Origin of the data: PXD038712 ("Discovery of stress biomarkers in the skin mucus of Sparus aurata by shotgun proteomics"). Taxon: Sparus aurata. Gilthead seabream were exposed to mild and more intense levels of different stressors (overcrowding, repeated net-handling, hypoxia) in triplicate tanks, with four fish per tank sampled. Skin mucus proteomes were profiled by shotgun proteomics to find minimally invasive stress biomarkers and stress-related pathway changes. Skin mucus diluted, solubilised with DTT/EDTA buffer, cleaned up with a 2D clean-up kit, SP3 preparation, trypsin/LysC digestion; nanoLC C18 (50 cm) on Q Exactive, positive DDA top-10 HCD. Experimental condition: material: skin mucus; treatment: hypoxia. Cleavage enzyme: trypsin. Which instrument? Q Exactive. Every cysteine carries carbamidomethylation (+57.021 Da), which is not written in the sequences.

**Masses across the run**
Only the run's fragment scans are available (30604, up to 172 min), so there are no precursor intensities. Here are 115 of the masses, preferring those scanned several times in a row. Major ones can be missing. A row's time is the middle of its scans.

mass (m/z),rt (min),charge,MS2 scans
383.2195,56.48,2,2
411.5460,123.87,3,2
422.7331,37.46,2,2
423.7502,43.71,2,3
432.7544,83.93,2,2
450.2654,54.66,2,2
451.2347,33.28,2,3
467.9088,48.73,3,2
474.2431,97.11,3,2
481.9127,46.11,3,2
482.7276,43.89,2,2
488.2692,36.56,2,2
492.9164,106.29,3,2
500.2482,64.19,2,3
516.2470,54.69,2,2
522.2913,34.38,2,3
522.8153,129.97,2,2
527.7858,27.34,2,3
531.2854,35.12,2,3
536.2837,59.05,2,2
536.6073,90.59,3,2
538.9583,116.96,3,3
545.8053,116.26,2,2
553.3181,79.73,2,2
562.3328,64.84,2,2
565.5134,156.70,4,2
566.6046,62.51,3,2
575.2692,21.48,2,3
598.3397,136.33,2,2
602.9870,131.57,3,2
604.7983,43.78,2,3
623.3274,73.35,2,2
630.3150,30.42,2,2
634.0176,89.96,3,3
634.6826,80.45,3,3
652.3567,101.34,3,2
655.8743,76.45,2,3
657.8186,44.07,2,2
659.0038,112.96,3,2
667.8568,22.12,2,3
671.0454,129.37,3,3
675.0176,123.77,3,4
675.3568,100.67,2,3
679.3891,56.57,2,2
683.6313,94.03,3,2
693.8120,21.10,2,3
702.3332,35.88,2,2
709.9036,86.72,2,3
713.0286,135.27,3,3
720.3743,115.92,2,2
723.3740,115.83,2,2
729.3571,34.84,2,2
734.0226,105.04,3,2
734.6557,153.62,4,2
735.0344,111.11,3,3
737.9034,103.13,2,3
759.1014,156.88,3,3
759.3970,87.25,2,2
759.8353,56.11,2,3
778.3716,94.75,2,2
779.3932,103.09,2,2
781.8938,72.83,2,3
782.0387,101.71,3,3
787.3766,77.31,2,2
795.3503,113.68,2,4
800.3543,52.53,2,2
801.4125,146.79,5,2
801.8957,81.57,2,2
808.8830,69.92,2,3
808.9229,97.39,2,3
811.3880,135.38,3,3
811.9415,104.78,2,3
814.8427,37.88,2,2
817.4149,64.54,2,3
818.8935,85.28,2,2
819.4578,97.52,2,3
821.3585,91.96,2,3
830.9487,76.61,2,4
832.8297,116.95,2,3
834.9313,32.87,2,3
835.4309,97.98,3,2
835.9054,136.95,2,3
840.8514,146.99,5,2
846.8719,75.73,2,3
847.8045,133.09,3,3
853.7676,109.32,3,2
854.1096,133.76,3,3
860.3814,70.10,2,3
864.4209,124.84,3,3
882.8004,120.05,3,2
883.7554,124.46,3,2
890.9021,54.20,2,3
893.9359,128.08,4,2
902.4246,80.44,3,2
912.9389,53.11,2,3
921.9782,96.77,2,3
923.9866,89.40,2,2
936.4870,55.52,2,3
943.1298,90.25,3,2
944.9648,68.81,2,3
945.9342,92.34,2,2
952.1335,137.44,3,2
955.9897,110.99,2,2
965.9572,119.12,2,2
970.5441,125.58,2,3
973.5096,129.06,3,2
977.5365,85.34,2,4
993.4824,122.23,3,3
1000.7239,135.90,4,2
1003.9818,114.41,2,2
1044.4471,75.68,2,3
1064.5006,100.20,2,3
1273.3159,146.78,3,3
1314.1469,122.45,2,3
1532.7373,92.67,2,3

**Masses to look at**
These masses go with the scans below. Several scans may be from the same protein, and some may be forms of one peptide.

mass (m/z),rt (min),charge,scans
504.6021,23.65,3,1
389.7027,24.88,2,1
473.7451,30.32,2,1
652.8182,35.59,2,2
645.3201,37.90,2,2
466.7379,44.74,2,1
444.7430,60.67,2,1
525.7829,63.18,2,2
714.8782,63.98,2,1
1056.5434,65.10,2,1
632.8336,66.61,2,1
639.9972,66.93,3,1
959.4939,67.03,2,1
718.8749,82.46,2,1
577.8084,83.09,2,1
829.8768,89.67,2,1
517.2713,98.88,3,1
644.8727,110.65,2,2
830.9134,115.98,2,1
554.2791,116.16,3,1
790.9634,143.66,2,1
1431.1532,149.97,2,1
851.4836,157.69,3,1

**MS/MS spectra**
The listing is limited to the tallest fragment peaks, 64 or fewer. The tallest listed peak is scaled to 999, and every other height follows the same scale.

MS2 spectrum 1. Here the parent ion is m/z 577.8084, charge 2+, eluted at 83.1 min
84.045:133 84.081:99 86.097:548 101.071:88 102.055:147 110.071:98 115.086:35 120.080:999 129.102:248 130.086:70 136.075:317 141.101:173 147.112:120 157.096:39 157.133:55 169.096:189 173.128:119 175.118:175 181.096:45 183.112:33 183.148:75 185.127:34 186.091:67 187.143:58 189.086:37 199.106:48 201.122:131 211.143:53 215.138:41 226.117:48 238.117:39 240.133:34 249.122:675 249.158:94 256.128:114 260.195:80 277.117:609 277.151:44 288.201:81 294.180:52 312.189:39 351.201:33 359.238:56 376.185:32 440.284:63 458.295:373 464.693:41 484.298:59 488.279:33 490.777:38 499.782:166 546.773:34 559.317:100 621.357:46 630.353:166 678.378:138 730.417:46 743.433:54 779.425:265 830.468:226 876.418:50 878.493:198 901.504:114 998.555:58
Best candidate: FEVTGYPTLK
Conf.: 99%
Source protein: Protein disulfide-isomerase A4 (PDIA4, A0A671WKI0)
Identified fragments: 147.11 y1 | 260.20 y2 | 458.30 y4 | 621.36 y5 | 678.38 y6 | 779.43 y7 | 878.49 y8 | 277.12 b2 | 376.19 b3 | 129.10 y1-H2O | 130.09 y1-NH3 | 440.28 y4-H2O | 249.12 a2 | 173.13 internal VT-CO | 181.10 internal PT-H2O | 183.11 internal VT-H2O | 187.14 internal TL-CO | 199.11 internal PT | 201.12 internal VT | 215.14 internal TL | 294.18 internal PTL-H2O | 312.19 internal PTL | 84.05 E-H2O immonium | 84.08 K-NH3 immonium | 86.10 L/I immonium | 102.06 E immonium | 120.08 F immonium | 136.08 Y immonium

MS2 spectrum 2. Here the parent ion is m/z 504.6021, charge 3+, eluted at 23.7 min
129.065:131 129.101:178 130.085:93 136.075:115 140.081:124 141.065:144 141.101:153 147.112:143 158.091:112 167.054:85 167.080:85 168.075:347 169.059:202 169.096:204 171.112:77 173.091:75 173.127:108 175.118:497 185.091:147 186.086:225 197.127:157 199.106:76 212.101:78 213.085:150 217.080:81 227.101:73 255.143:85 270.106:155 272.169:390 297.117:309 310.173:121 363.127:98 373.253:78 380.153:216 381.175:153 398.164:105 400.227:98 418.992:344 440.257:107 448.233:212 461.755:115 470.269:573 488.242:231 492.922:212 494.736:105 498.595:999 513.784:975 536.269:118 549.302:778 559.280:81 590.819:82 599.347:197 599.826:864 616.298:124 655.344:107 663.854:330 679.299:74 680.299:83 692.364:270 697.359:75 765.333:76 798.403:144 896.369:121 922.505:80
Best candidate: QGQTASPSRPEVVR
Conf.: 99%
Source protein: Microtubule actin crosslinking factor 1 (MACF1, A0A671XCI9)
Identified fragments: 175.12 y1 | 373.25 y3 | 599.35 y5 | 470.27 y8^2+ | 513.78 y9^2+ | 549.30 y10^2+ | 599.83 y11^2+ | 663.85 y12^2+ | 692.36 y13^2+ | 186.09 b2 | 922.51 y8-NH3 | 461.76 y8-NH3^2+ | 590.82 y11-H2O^2+ | 655.34 y12-NH3^2+ | 168.08 b2-H2O | 169.06 b2-NH3 | 297.12 b3-NH3 | 398.16 b4-NH3 | 158.09 a2 | 498.60 parent-H2O^3+ | 167.08 internal SP-H2O | 173.09 internal TA | 185.09 internal SP | 199.11 internal PE-CO | 227.10 internal PE

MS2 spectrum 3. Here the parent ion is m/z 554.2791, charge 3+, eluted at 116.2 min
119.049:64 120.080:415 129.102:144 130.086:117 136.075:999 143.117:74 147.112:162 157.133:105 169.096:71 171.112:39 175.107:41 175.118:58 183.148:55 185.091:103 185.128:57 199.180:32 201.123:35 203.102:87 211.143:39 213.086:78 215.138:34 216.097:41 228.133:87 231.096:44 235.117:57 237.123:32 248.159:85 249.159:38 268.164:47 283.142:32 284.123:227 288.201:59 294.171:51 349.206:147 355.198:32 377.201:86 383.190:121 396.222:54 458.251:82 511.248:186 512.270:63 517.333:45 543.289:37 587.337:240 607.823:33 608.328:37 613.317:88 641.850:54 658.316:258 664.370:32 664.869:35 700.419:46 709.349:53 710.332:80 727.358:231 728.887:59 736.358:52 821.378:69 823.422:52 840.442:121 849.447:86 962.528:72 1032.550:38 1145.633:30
Best candidate: DPAVQFYLNTYTTK
Conf.: 99%
Source protein: Collagen type VI alpha 3 chain (COL6A3, A0A671VCD1)
Identified fragments: 147.11 y1 | 248.16 y2 | 349.21 y3 | 175.11 y3^2+ | 512.27 y4 | 613.32 y5 | 727.36 y6 | 840.44 y7 | 213.09 b2 | 284.12 b3 | 383.19 b4 | 511.25 b5 | 658.32 b6 | 821.38 b7 | 129.10 y1-H2O | 130.09 y1-NH3 | 709.35 y6-H2O | 710.33 y6-NH3 | 823.42 y7-NH3 | 185.09 a2 | 355.20 a4 | 143.12 internal AV-CO | 169.10 internal PA | 171.11 internal AV | 203.10 internal TT | 216.10 internal NT | 228.13 internal VQ | 268.16 internal PAV | 396.22 internal PAVQ | 543.29 internal PAVQF | 120.08 F immonium | 136.08 Y immonium

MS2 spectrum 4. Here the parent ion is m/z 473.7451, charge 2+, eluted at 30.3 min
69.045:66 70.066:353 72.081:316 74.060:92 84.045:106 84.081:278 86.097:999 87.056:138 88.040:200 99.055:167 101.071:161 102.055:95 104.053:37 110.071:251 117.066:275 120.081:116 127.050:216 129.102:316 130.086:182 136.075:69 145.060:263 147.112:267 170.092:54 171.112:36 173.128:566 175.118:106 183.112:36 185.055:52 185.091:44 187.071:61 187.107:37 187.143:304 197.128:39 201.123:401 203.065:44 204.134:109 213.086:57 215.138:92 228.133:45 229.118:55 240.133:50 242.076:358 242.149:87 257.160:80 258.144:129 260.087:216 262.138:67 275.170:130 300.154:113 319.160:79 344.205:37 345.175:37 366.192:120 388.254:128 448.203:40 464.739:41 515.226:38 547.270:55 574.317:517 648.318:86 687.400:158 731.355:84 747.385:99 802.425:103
Best candidate: GSDLGELQK
Conf.: 99%
Source protein: Collagen type VI alpha 3 chain (COL6A3, A0A671VCD1)
Identified fragments: 147.11 y1 | 275.17 y2 | 388.25 y3 | 574.32 y5 | 687.40 y6 | 344.21 y6^2+ | 802.43 y7 | 145.06 b2 | 260.09 b3 | 129.10 y1-H2O | 130.09 y1-NH3 | 257.16 y2-H2O | 258.14 y2-NH3 | 127.05 b2-H2O | 242.08 b3-H2O | 117.07 a2 | 464.74 parent-H2O^2+ | 171.11 internal LG | 185.06 internal SD-H2O | 187.07 internal GE | 203.07 internal SD | 229.12 internal DL | 242.15 internal LQ | 300.15 internal LGE | 84.05 E-H2O immonium | 84.08 K-NH3 immonium | 86.10 L/I immonium | 88.04 D immonium | 101.07 Q immonium | 102.06 E immonium
Probably co-isolated: SIVTVEDGK (2+, m/z 474.26): 201.12 b2 | 204.13 y2 | 319.16 y3 | 448.20 y4 | 547.27 y5 | 648.32 y6 | 747.39 y7

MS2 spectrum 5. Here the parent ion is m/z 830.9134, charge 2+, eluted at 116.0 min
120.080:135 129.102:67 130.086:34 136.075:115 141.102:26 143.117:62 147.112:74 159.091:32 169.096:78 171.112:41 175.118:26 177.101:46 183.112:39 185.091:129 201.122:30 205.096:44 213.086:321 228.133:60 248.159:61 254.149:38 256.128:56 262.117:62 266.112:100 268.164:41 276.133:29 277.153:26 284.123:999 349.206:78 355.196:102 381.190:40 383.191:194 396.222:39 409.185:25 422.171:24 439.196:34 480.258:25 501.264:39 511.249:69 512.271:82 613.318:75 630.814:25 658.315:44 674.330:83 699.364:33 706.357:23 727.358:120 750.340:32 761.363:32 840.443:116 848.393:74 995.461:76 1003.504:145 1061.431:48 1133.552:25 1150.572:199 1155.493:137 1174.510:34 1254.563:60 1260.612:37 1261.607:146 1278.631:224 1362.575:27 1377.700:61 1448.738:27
The same neutral mass as scan 3, in a different charge state and at about the same time. The peaks in common include that scan's b6, y1, y2, y3, y4, y5, y6 and y7.
Best candidate: DPAVQFYLNTYTTK
Conf.: 99%
Source protein: Collagen type VI alpha 3 chain (COL6A3, A0A671VCD1)
Identified fragments: 147.11 y1 | 248.16 y2 | 349.21 y3 | 512.27 y4 | 613.32 y5 | 727.36 y6 | 840.44 y7 | 1003.50 y8 | 1150.57 y9 | 1278.63 y10 | 1377.70 y11 | 1448.74 y12 | 213.09 b2 | 284.12 b3 | 383.19 b4 | 511.25 b5 | 658.32 b6 | 129.10 y1-H2O | 130.09 y1-NH3 | 1133.55 y9-NH3 | 1260.61 y10-H2O | 1261.61 y10-NH3 | 630.81 y10-H2O^2+ | 266.11 b3-H2O | 185.09 a2 | 256.13 a3 | 355.20 a4 | 141.10 internal PA-CO | 143.12 internal AV-CO | 169.10 internal PA | 171.11 internal AV | 228.13 internal VQ | 268.16 internal PAV | 276.13 internal QF | 277.15 internal YL | 396.22 internal PAVQ | 439.20 internal QFY | 706.36 internal PAVQFY | 120.08 F immonium | 136.08 Y immonium
Probably co-isolated: GFGFVCFSSPEEATK (2+, m/z 831.88): 205.10 b2 | 262.12 b3 | 409.19 b4 | 674.33 y6 | 761.36 y7 | 848.39 y8 | 995.46 y9 | 1155.49 y10 | 1254.56 y11

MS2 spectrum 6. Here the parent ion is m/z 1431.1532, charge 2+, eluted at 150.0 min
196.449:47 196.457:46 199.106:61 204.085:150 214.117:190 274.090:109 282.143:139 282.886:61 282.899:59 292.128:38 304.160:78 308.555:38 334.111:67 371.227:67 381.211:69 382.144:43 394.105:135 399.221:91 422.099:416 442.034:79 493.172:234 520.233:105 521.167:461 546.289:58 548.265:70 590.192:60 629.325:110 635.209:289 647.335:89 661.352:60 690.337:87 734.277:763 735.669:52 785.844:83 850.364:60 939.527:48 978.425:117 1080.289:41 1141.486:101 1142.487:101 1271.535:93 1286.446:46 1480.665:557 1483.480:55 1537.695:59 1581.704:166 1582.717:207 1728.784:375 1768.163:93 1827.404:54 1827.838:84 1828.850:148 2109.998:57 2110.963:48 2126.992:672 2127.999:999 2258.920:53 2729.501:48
Best candidate: none found

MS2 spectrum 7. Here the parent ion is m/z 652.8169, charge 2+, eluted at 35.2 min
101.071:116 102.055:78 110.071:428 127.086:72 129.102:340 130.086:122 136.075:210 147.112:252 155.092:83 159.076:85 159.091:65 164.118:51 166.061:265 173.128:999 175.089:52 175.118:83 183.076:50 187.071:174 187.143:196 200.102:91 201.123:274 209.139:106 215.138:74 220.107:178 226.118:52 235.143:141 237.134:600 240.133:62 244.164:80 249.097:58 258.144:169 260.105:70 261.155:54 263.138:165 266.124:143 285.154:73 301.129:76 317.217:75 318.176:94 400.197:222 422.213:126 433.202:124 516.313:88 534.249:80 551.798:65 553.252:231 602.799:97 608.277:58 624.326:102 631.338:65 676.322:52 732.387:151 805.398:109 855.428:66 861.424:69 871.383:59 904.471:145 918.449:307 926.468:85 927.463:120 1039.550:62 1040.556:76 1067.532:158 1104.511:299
Best candidate: SLGEGETDAQGLK
Conf.: 99%
Source protein: Microtubule actin crosslinking factor 1 (MACF1, A0A671XCI9)
Identified fragments: 147.11 y1 | 317.22 y3 | 516.31 y5 | 631.34 y6 | 732.39 y7 | 861.42 y8 | 918.45 y9 | 1104.51 y11 | 201.12 b2 | 258.14 b3 | 129.10 y1-H2O | 130.09 y1-NH3 | 422.21 y8-H2O^2+ | 240.13 b3-H2O | 173.13 a2 | 101.07 Q immonium | 102.06 E immonium

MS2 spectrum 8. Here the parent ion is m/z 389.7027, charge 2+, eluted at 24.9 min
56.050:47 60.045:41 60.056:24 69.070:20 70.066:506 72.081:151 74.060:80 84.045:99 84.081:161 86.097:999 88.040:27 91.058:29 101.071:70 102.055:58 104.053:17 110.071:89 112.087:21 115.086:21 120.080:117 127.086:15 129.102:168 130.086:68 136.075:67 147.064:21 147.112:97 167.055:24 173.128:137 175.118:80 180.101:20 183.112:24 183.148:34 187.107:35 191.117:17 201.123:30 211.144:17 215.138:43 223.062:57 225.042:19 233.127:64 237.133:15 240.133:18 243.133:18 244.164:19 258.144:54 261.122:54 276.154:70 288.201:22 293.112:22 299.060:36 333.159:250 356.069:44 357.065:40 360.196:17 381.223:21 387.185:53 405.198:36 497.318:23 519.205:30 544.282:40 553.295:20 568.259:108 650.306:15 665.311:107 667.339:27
Best candidate: KSSAEEK
Conf.: 60%
Close rivals: anything else (prob. 40%)
Source protein: AT-rich interaction domain 5B (arid5b, A0A671YBQ8), if the peptide is right
Identified fragments: 147.11 y1 | 276.15 y2 | 405.20 y3 | 650.31 y6 | 129.10 y1-H2O | 130.09 y1-NH3 | 258.14 y2-H2O | 387.19 y3-H2O | 60.05 S immonium | 84.05 E-H2O immonium | 84.08 K-NH3 immonium | 102.06 E immonium

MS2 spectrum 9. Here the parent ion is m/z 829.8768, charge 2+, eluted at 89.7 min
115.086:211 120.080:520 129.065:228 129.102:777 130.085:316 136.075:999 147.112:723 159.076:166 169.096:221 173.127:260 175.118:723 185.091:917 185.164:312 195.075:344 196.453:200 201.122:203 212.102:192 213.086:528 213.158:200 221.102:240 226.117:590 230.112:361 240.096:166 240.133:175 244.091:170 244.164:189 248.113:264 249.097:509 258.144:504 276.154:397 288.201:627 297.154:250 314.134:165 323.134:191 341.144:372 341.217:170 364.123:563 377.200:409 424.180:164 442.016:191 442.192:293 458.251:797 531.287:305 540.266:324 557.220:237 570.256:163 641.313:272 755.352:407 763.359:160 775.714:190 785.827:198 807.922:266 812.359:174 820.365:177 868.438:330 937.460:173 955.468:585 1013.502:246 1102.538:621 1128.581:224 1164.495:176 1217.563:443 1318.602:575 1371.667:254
Best candidate: DPQTDFSLNTYTEK
Conf.: 99%
Source protein: a variant or close relative of Collagen type VI alpha 3 chain (COL6A3, A0A671VCD1)
Identified fragments: 147.11 y1 | 276.15 y2 | 377.20 y3 | 540.27 y4 | 641.31 y5 | 755.35 y6 | 868.44 y7 | 955.47 y8 | 1102.54 y9 | 1217.56 y10 | 1318.60 y11 | 213.09 b2 | 341.14 b3 | 442.19 b4 | 557.22 b5 | 129.10 y1-H2O | 130.09 y1-NH3 | 258.14 y2-H2O | 937.46 y8-H2O | 763.36 y13-H2O^2+ | 195.08 b2-H2O | 323.13 b3-H2O | 424.18 b4-H2O | 185.09 a2 | 173.13 internal SL-CO | 201.12 internal SL | 212.10 internal QT-H2O | 226.12 internal PQ | 230.11 internal QT | 120.08 F immonium | 136.08 Y immonium

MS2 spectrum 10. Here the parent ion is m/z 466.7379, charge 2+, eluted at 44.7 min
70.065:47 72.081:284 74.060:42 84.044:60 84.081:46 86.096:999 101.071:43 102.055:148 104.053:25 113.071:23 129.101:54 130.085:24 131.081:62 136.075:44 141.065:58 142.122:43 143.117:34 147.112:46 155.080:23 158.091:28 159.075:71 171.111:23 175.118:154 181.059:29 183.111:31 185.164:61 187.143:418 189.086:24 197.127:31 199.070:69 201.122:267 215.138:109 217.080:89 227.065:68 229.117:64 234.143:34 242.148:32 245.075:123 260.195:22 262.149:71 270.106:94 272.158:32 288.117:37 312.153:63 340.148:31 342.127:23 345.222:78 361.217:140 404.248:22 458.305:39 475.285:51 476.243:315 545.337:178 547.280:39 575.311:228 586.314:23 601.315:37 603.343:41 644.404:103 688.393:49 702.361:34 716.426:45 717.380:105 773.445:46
Best candidate: EDIVDSVR
Conf.: 99%
Source protein: Collagen type VI alpha 3 chain (COL6A3, A0A671VCD1)
Identified fragments: 175.12 y1 | 361.22 y3 | 476.24 y4 | 575.31 y5 | 688.39 y6 | 245.08 b2 | 158.09 y1-NH3 | 227.07 b2-H2O | 340.15 b3-H2O | 102.06 a1 | 217.08 a2 | 201.12 internal DI-CO | 229.12 internal DI | 72.08 V immonium | 84.04 E-H2O immonium | 86.10 L/I immonium
Probably co-isolated: ASEVSIGIR (2+, m/z 466.26): 159.08 b2 | 288.12 b3 | 345.22 y3 | 458.31 y4 | 545.34 y5 | 644.40 y6 | 773.45 y7

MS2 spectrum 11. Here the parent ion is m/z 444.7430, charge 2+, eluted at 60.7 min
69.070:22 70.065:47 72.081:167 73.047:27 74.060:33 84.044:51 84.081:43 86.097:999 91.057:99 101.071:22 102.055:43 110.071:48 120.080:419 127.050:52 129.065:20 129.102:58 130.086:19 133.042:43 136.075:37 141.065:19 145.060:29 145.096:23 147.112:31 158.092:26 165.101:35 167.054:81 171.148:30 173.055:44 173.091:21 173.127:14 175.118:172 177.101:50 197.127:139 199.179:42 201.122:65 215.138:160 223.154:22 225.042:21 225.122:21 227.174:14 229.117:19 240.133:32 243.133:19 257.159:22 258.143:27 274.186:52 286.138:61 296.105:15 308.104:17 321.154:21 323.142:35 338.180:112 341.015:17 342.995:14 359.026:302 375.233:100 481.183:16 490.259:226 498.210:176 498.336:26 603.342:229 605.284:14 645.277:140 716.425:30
Best candidate: GDILDTVR
Conf.: 99%
Source protein: Collagen type VI alpha 3 chain (COL6A3, A0A671VCD1)
Identified fragments: 175.12 y1 | 274.19 y2 | 375.23 y3 | 490.26 y4 | 603.34 y5 | 716.43 y6 | 173.06 b2 | 286.14 b3 | 158.09 y1-NH3 | 257.16 y2-NH3 | 145.06 a2 | 258.14 a3 | 173.13 internal TV-CO | 199.18 internal IL-CO | 201.12 internal TV | 227.17 internal IL | 229.12 internal DI | 72.08 V immonium | 74.06 T immonium | 86.10 L/I immonium

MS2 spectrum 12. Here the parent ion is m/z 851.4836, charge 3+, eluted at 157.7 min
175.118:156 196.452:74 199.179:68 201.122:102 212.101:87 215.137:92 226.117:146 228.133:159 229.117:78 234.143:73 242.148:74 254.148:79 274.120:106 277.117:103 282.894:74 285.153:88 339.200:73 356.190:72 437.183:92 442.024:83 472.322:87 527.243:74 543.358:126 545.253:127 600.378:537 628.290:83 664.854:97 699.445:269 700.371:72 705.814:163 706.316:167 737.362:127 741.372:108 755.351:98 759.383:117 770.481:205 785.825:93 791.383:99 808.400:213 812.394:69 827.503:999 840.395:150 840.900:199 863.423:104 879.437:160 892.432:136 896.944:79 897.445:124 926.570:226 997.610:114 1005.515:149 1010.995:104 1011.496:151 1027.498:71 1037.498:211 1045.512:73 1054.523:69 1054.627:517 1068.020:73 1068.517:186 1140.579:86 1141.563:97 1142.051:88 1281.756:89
Best candidate: ATDSGLTLGQTLLGAVGAVGAVGAALLR
Conf.: 99%
Source protein: Microtubule actin crosslinking factor 1 (MACF1, A0A671XCI9)
Identified fragments: 175.12 y1 | 472.32 y4 | 543.36 y5 | 600.38 y6 | 699.45 y7 | 770.48 y8 | 827.50 y9 | 926.57 y10 | 997.61 y11 | 1054.63 y12 | 1281.76 y15 | 545.25 b6 | 759.38 b8 | 1045.51 b11 | 527.24 b6-H2O | 628.29 b7-H2O | 741.37 b8-H2O | 1027.50 b11-H2O | 1140.58 b12-H2O | 1141.56 b12-NH3 | 215.14 internal LT | 228.13 internal GAV | 242.15 internal LGA | 285.15 internal GAVG

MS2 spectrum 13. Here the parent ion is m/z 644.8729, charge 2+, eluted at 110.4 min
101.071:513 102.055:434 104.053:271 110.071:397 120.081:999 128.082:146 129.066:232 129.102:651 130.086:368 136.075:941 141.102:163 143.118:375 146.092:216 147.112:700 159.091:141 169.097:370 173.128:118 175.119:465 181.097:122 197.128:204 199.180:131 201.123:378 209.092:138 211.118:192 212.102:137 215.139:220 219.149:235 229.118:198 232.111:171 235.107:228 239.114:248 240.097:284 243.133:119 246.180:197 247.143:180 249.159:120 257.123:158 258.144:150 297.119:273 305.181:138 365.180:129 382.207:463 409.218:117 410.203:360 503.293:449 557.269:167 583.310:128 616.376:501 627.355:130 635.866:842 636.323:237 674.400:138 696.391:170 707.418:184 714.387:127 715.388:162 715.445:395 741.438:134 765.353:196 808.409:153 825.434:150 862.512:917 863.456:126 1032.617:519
Best candidate: QQGIFVIGIGTR
Conf.: 99%
Source protein: Collagen type VI alpha 3 chain (COL6A3, A0A671VCD1)
Identified fragments: 175.12 y1 | 503.29 y5 | 616.38 y6 | 715.45 y7 | 862.51 y8 | 1032.62 y10 | 257.12 b2 | 239.11 b2-H2O | 240.10 b2-NH3 | 297.12 b3-NH3 | 409.22 b4-H2O | 410.20 b4-NH3 | 557.27 b5-NH3 | 101.07 a1 | 635.87 parent-H2O^2+ | 120.08 F immonium

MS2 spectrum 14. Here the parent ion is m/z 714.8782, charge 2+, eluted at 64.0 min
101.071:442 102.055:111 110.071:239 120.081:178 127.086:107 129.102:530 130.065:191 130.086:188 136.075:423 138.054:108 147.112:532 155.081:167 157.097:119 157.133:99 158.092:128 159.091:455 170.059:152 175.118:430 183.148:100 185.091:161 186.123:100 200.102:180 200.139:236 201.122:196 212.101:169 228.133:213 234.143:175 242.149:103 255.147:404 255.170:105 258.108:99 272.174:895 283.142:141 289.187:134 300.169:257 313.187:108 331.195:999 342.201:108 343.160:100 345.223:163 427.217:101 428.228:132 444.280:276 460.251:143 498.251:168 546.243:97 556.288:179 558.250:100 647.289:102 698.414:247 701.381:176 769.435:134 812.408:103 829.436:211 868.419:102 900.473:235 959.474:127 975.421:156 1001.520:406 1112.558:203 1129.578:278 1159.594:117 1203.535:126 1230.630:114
Best candidate: WLQTAQEQLPSK
Conf.: 99%
Source protein: Microtubule actin crosslinking factor 1 (MACF1, A0A671XCI9)
Identified fragments: 147.11 y1 | 234.14 y2 | 331.20 y3 | 444.28 y4 | 701.38 y6 | 829.44 y7 | 900.47 y8 | 1001.52 y9 | 1129.58 y10 | 300.17 b2 | 428.23 b3 | 129.10 y1-H2O | 130.09 y1-NH3 | 313.19 y3-H2O | 812.41 y7-NH3 | 1112.56 y10-NH3 | 556.29 y10-H2O^2+ | 272.17 a2 | 157.10 internal PS-CO | 185.09 internal PS | 200.10 internal AQ | 242.15 internal LQ | 258.11 internal QE | 101.07 Q immonium | 102.06 E immonium | 159.09 W immonium
Probably co-isolated: NIDINDVTPNCR (2+, m/z 715.84): 175.12 y1 | 228.13 b2 | 343.16 b3 | 546.24 y4 | 647.29 y5 | 975.42 y8 | 1203.54 y10

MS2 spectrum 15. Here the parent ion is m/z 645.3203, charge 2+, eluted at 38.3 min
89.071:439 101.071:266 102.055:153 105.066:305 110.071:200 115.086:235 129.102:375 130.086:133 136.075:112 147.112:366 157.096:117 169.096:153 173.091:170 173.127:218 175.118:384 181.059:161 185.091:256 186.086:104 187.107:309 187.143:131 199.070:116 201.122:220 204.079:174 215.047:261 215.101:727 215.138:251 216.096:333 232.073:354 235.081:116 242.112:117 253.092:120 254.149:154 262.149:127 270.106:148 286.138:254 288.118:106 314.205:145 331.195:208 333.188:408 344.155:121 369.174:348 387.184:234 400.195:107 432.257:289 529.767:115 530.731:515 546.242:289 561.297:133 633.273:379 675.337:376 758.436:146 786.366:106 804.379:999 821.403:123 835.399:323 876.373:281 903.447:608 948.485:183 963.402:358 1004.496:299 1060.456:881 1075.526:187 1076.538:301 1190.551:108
Best candidate: VDATVENEVASR
Conf.: 99%
Source protein: Protein disulfide-isomerase A4 (PDIA4, A0A671WKI0)
Identified fragments: 175.12 y1 | 262.15 y2 | 333.19 y3 | 432.26 y4 | 561.30 y5 | 675.34 y6 | 804.38 y7 | 903.45 y8 | 1004.50 y9 | 1075.53 y10 | 1190.55 y11 | 215.10 b2 | 286.14 b3 | 387.18 b4 | 786.37 y7-H2O | 369.17 b4-H2O | 187.11 a2 | 270.11 internal DAT-H2O | 288.12 internal DAT | 102.06 E immonium

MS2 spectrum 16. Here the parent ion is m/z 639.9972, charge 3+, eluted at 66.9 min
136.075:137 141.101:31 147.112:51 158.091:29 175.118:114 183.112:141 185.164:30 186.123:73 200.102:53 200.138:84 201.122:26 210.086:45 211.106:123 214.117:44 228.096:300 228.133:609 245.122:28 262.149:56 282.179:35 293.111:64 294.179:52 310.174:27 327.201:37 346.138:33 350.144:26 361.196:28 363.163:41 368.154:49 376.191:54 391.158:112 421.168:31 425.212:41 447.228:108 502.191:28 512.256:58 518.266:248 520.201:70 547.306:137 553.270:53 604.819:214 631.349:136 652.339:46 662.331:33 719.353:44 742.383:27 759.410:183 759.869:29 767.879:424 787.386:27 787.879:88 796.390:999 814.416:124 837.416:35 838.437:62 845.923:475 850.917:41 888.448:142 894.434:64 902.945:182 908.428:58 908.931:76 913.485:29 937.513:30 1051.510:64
Best candidate: LNVGPNDDRVSVVQYSR
Conf.: 99%
Source protein: Collagen type VI alpha 3 chain (COL6A3, A0A671VCD1)
Identified fragments: 175.12 y1 | 262.15 y2 | 425.21 y3 | 553.27 y4 | 652.34 y5 | 838.44 y7 | 937.51 y8 | 547.31 y9^2+ | 604.82 y10^2+ | 662.33 y11^2+ | 719.35 y12^2+ | 767.88 y13^2+ | 796.39 y14^2+ | 845.92 y15^2+ | 902.95 y16^2+ | 228.13 b2 | 327.20 b3 | 158.09 y1-NH3 | 245.12 y2-NH3 | 787.39 y14-H2O^2+ | 787.88 y14-NH3^2+ | 837.42 y15-NH3^2+ | 894.43 y16-NH3^2+ | 211.11 b2-NH3 | 310.17 b3-NH3 | 200.14 a2 | 186.12 internal NV-CO | 214.12 internal NV | 136.08 Y immonium

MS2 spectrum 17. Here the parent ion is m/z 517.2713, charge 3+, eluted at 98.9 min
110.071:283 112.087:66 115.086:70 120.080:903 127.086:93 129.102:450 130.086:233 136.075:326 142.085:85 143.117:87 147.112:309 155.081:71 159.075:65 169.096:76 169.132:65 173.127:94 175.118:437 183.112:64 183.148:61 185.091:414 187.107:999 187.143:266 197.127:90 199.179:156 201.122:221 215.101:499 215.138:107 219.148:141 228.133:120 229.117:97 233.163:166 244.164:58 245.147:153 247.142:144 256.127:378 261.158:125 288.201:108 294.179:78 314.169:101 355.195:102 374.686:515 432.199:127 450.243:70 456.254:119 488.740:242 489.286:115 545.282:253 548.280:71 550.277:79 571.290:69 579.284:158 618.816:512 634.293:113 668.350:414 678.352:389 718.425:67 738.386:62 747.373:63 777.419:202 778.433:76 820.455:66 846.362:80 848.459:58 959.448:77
Best candidate: DVVFLLDGSDGTRR
Conf.: 99%
Source protein: Collagen type VI alpha 3 chain (COL6A3, A0A671VCD1)
Identified fragments: 175.12 y1 | 489.29 y4 | 245.15 y4^2+ | 374.69 y7^2+ | 432.20 y8^2+ | 488.74 y9^2+ | 545.28 y10^2+ | 618.82 y11^2+ | 668.35 y12^2+ | 215.10 b2 | 314.17 b3 | 846.36 y8-NH3 | 959.45 y9-NH3 | 187.11 a2 | 159.08 internal GT | 201.12 internal LD-CO | 219.15 internal VF-CO | 229.12 internal LD | 233.16 internal FL-CO | 247.14 internal VF | 261.16 internal FL | 112.09 R-NH3 immonium | 120.08 F immonium

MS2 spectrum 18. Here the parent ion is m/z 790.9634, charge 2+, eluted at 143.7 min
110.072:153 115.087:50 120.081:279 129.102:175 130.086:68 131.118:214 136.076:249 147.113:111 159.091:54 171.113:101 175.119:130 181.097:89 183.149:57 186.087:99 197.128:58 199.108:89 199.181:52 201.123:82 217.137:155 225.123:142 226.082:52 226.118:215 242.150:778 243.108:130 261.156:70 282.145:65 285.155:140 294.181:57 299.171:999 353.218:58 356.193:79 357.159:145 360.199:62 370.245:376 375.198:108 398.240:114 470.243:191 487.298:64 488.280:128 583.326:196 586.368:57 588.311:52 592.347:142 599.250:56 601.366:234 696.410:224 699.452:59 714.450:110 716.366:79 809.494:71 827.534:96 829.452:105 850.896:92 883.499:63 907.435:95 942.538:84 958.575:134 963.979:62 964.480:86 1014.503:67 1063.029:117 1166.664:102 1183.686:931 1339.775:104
Best candidate: LQGVPQMLILLNGGK
Conf.: 99%
Source protein: Collagen type VI alpha 3 chain (COL6A3, A0A671VCD1)
Identified fragments: 147.11 y1 | 261.16 y3 | 375.20 y4 | 488.28 y5 | 601.37 y6 | 714.45 y7 | 827.53 y8 | 958.58 y9 | 1183.69 y11 | 592.35 y11^2+ | 1339.78 y13 | 242.15 b2 | 299.17 b3 | 398.24 b4 | 129.10 y1-H2O | 130.09 y1-NH3 | 1166.66 y11-NH3 | 225.12 b2-NH3 | 282.15 b3-NH3 | 370.25 a4 | 186.09 internal QG | 197.13 internal VP | 226.12 internal PQ | 285.16 internal QGV | 357.16 internal PQM | 470.24 internal PQML | 583.33 internal PQMLI | 696.41 internal PQMLIL

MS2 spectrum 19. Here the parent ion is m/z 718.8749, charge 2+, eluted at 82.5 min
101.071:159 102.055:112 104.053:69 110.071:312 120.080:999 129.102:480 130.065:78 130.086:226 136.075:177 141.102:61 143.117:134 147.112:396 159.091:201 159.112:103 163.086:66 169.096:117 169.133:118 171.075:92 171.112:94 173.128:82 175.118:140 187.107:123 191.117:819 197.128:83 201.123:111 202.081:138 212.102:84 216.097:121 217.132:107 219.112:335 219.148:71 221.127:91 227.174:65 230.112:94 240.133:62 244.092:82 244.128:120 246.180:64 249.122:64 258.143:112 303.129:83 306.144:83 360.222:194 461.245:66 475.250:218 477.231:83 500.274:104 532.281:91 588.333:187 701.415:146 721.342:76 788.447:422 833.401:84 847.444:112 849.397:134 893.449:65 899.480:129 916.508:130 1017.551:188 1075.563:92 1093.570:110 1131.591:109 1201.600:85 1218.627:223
Best candidate: AFSNTQSLLDNVK
Conf.: 99%
Source protein: Microtubule actin crosslinking factor 1 (MACF1, A0A671XCI9)
Identified fragments: 147.11 y1 | 246.18 y2 | 360.22 y3 | 475.25 y4 | 588.33 y5 | 701.42 y6 | 788.45 y7 | 916.51 y8 | 1017.55 y9 | 1131.59 y10 | 1218.63 y11 | 219.11 b2 | 306.14 b3 | 129.10 y1-H2O | 130.09 y1-NH3 | 899.48 y8-NH3 | 500.27 y9-H2O^2+ | 1201.60 y11-NH3 | 191.12 a2 | 173.13 internal SL-CO | 201.12 internal SL | 202.08 internal SN | 212.10 internal TQ-H2O | 216.10 internal NT | 227.17 internal LL | 230.11 internal TQ | 303.13 internal SNT | 101.07 Q immonium | 120.08 F immonium

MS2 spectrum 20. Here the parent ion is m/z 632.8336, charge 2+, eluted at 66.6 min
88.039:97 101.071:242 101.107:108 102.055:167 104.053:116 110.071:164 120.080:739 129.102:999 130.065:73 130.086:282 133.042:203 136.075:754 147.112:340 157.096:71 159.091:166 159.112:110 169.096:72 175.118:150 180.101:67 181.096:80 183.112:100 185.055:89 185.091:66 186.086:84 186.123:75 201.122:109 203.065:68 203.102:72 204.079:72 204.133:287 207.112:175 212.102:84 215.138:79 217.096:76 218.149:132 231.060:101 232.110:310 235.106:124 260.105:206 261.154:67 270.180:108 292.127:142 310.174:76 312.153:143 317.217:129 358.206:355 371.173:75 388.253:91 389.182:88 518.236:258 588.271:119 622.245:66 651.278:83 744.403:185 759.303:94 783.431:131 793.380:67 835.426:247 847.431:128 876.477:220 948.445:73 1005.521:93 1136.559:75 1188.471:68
Best candidate: KMEPDYLALGK
Conf.: 99%
Source protein: Protein disulfide-isomerase A4 (PDIA4, A0A671WKI0)
Identified fragments: 147.11 y1 | 204.13 y2 | 317.22 y3 | 388.25 y4 | 876.48 y8 | 1005.52 y9 | 1136.56 y10 | 389.18 b3 | 948.45 b8 | 129.10 y1-H2O | 130.09 y1-NH3 | 186.12 y2-H2O | 371.17 b3-H2O | 292.13 b5-H2O^2+ | 101.11 a1 | 88.04 D immonium | 102.06 E immonium | 104.05 M immonium | 136.08 Y immonium

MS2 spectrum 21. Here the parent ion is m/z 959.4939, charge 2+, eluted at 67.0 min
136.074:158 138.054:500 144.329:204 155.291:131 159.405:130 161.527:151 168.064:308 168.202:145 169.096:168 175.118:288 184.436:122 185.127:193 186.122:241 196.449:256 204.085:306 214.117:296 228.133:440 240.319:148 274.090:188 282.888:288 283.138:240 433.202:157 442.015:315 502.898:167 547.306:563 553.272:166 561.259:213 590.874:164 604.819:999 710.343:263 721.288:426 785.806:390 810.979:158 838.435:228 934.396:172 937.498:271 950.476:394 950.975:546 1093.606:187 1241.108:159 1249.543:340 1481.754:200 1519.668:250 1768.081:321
The same neutral mass as scan 16, at another charge and at about the same time. Shared peaks include scan 16's b2, y1, y4, y7, y8, y9^2+ and y10^2+.
Best candidate: LNVGPNDDRVSVVQYSR
Conf.: 90%
Source protein: Collagen type VI alpha 3 chain (COL6A3, A0A671VCD1)
Identified fragments: 175.12 y1 | 553.27 y4 | 838.44 y7 | 937.50 y8 | 1093.61 y9 | 547.31 y9^2+ | 604.82 y10^2+ | 228.13 b2 | 710.34 b7 | 950.48 parent-H2O^2+ | 950.98 parent-NH3^2+ | 136.07 Y immonium

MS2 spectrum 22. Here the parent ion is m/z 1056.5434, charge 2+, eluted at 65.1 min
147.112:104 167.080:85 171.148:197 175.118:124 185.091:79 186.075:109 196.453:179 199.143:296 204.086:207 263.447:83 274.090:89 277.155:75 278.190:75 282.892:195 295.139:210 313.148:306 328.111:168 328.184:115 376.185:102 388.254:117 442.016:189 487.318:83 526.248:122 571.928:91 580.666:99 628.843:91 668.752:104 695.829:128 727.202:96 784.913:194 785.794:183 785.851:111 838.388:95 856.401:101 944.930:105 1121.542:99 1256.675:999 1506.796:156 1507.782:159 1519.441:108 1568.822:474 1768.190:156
Best candidate: VVESEPSQPSQTGVEAVAAVK
Conf.: 90%
Source protein: MICAL-like 1a (micall1a, A0A671XRK6)
Identified fragments: 147.11 y1 | 388.25 y4 | 487.32 y5 | 1256.68 y13 | 628.84 y13^2+ | 1568.82 y16 | 784.91 y16^2+ | 199.14 b2 | 328.18 b3 | 856.40 b8 | 526.25 b5-H2O | 838.39 b8-H2O | 171.15 a2 | 167.08 internal PS-H2O | 185.09 internal PS | 295.14 internal PSQ-H2O | 313.15 internal PSQ

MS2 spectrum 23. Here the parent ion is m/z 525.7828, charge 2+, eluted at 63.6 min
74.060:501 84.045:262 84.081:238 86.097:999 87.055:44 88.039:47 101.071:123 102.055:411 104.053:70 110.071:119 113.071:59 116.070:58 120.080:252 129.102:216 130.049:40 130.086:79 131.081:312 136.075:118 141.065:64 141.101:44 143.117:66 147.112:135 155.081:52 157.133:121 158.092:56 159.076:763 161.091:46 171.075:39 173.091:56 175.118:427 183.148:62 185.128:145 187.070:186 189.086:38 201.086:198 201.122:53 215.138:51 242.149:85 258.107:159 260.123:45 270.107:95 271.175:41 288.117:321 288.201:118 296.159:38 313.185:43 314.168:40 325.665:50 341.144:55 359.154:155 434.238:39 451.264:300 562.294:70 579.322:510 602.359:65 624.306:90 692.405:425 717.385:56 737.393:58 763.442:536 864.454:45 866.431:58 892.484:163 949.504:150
Best candidate: TGEALQYLR
Conf.: 99%
Source protein: Collagen type VI alpha 3 chain (COL6A3, A0A671VCD1)
Identified fragments: 175.12 y1 | 288.20 y2 | 451.26 y3 | 579.32 y4 | 692.41 y5 | 763.44 y6 | 892.48 y7 | 949.50 y8 | 159.08 b2 | 288.12 b3 | 359.15 b4 | 158.09 y1-NH3 | 271.18 y2-NH3 | 434.24 y3-NH3 | 562.29 y4-NH3 | 141.07 b2-H2O | 270.11 b3-H2O | 341.14 b4-H2O | 74.06 a1 | 131.08 a2 | 260.12 a3 | 157.13 internal AL-CO | 173.09 internal EA-CO | 185.13 internal AL | 187.07 internal GE | 201.09 internal EA | 242.15 internal LQ | 258.11 internal GEA | 296.16 internal EAL-H2O | 313.19 internal ALQ | 314.17 internal EAL | 84.05 E-H2O immonium | 86.10 L/I immonium | 101.07 Q immonium | 102.06 E immonium | 136.08 Y immonium

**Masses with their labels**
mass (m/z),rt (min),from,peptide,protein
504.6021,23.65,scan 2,QGQTASPSRPEVVR,MACF1
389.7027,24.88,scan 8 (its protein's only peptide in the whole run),KSSAEEK (uncertain),"arid5b, if the peptide is right (rests on one peptide)"
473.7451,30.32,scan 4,GSDLGELQK,COL6A3
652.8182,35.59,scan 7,SLGEGETDAQGLK,MACF1
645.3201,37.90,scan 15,VDATVENEVASR,PDIA4
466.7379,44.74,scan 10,EDIVDSVR,COL6A3
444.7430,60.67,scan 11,GDILDTVR,COL6A3
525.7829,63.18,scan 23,TGEALQYLR,COL6A3
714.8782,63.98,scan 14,WLQTAQEQLPSK,MACF1
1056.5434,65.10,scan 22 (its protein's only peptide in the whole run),VVESEPSQPSQTGVEAVAAVK,micall1a (rests on one peptide)
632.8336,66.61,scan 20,KMEPDYLALGK,PDIA4
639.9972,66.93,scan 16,LNVGPNDDRVSVVQYSR,COL6A3
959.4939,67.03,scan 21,LNVGPNDDRVSVVQYSR,COL6A3
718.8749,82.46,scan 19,AFSNTQSLLDNVK,MACF1
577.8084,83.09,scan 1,FEVTGYPTLK,PDIA4
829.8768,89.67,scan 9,DPQTDFSLNTYTEK,a variant or close relative of COL6A3
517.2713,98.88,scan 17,DVVFLLDGSDGTRR,COL6A3
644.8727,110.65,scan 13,QQGIFVIGIGTR,COL6A3
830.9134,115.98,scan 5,DPAVQFYLNTYTTK,COL6A3
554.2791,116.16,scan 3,DPAVQFYLNTYTTK,COL6A3
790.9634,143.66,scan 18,LQGVPQMLILLNGGK,COL6A3
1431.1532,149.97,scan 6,unassigned,-
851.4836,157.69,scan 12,ATDSGLTLGQTLLGAVGAVGAVGAALLR,MACF1

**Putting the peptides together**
- Scans 1, 15 and 20: 3 peptides of Protein disulfide-isomerase A4 (PDIA4, A0A671WKI0). These scans cover residues 230-251 and 555-565 of its 640 residues.
- Scans 2, 7, 12, 14 and 19: 5 peptides of Microtubule actin crosslinking factor 1 (MACF1, A0A671XCI9). These scans cover residues 549-576, 2118-2130, 2502-2514, 2554-2565 and 2700-2713 of its 5711 residues.
- Scans 3, 4, 5, 9, 10, 11, 13, 16, 17, 18, 21 and 23: 10 peptides of Collagen type VI alpha 3 chain (COL6A3, A0A671VCD1) or of its close relatives.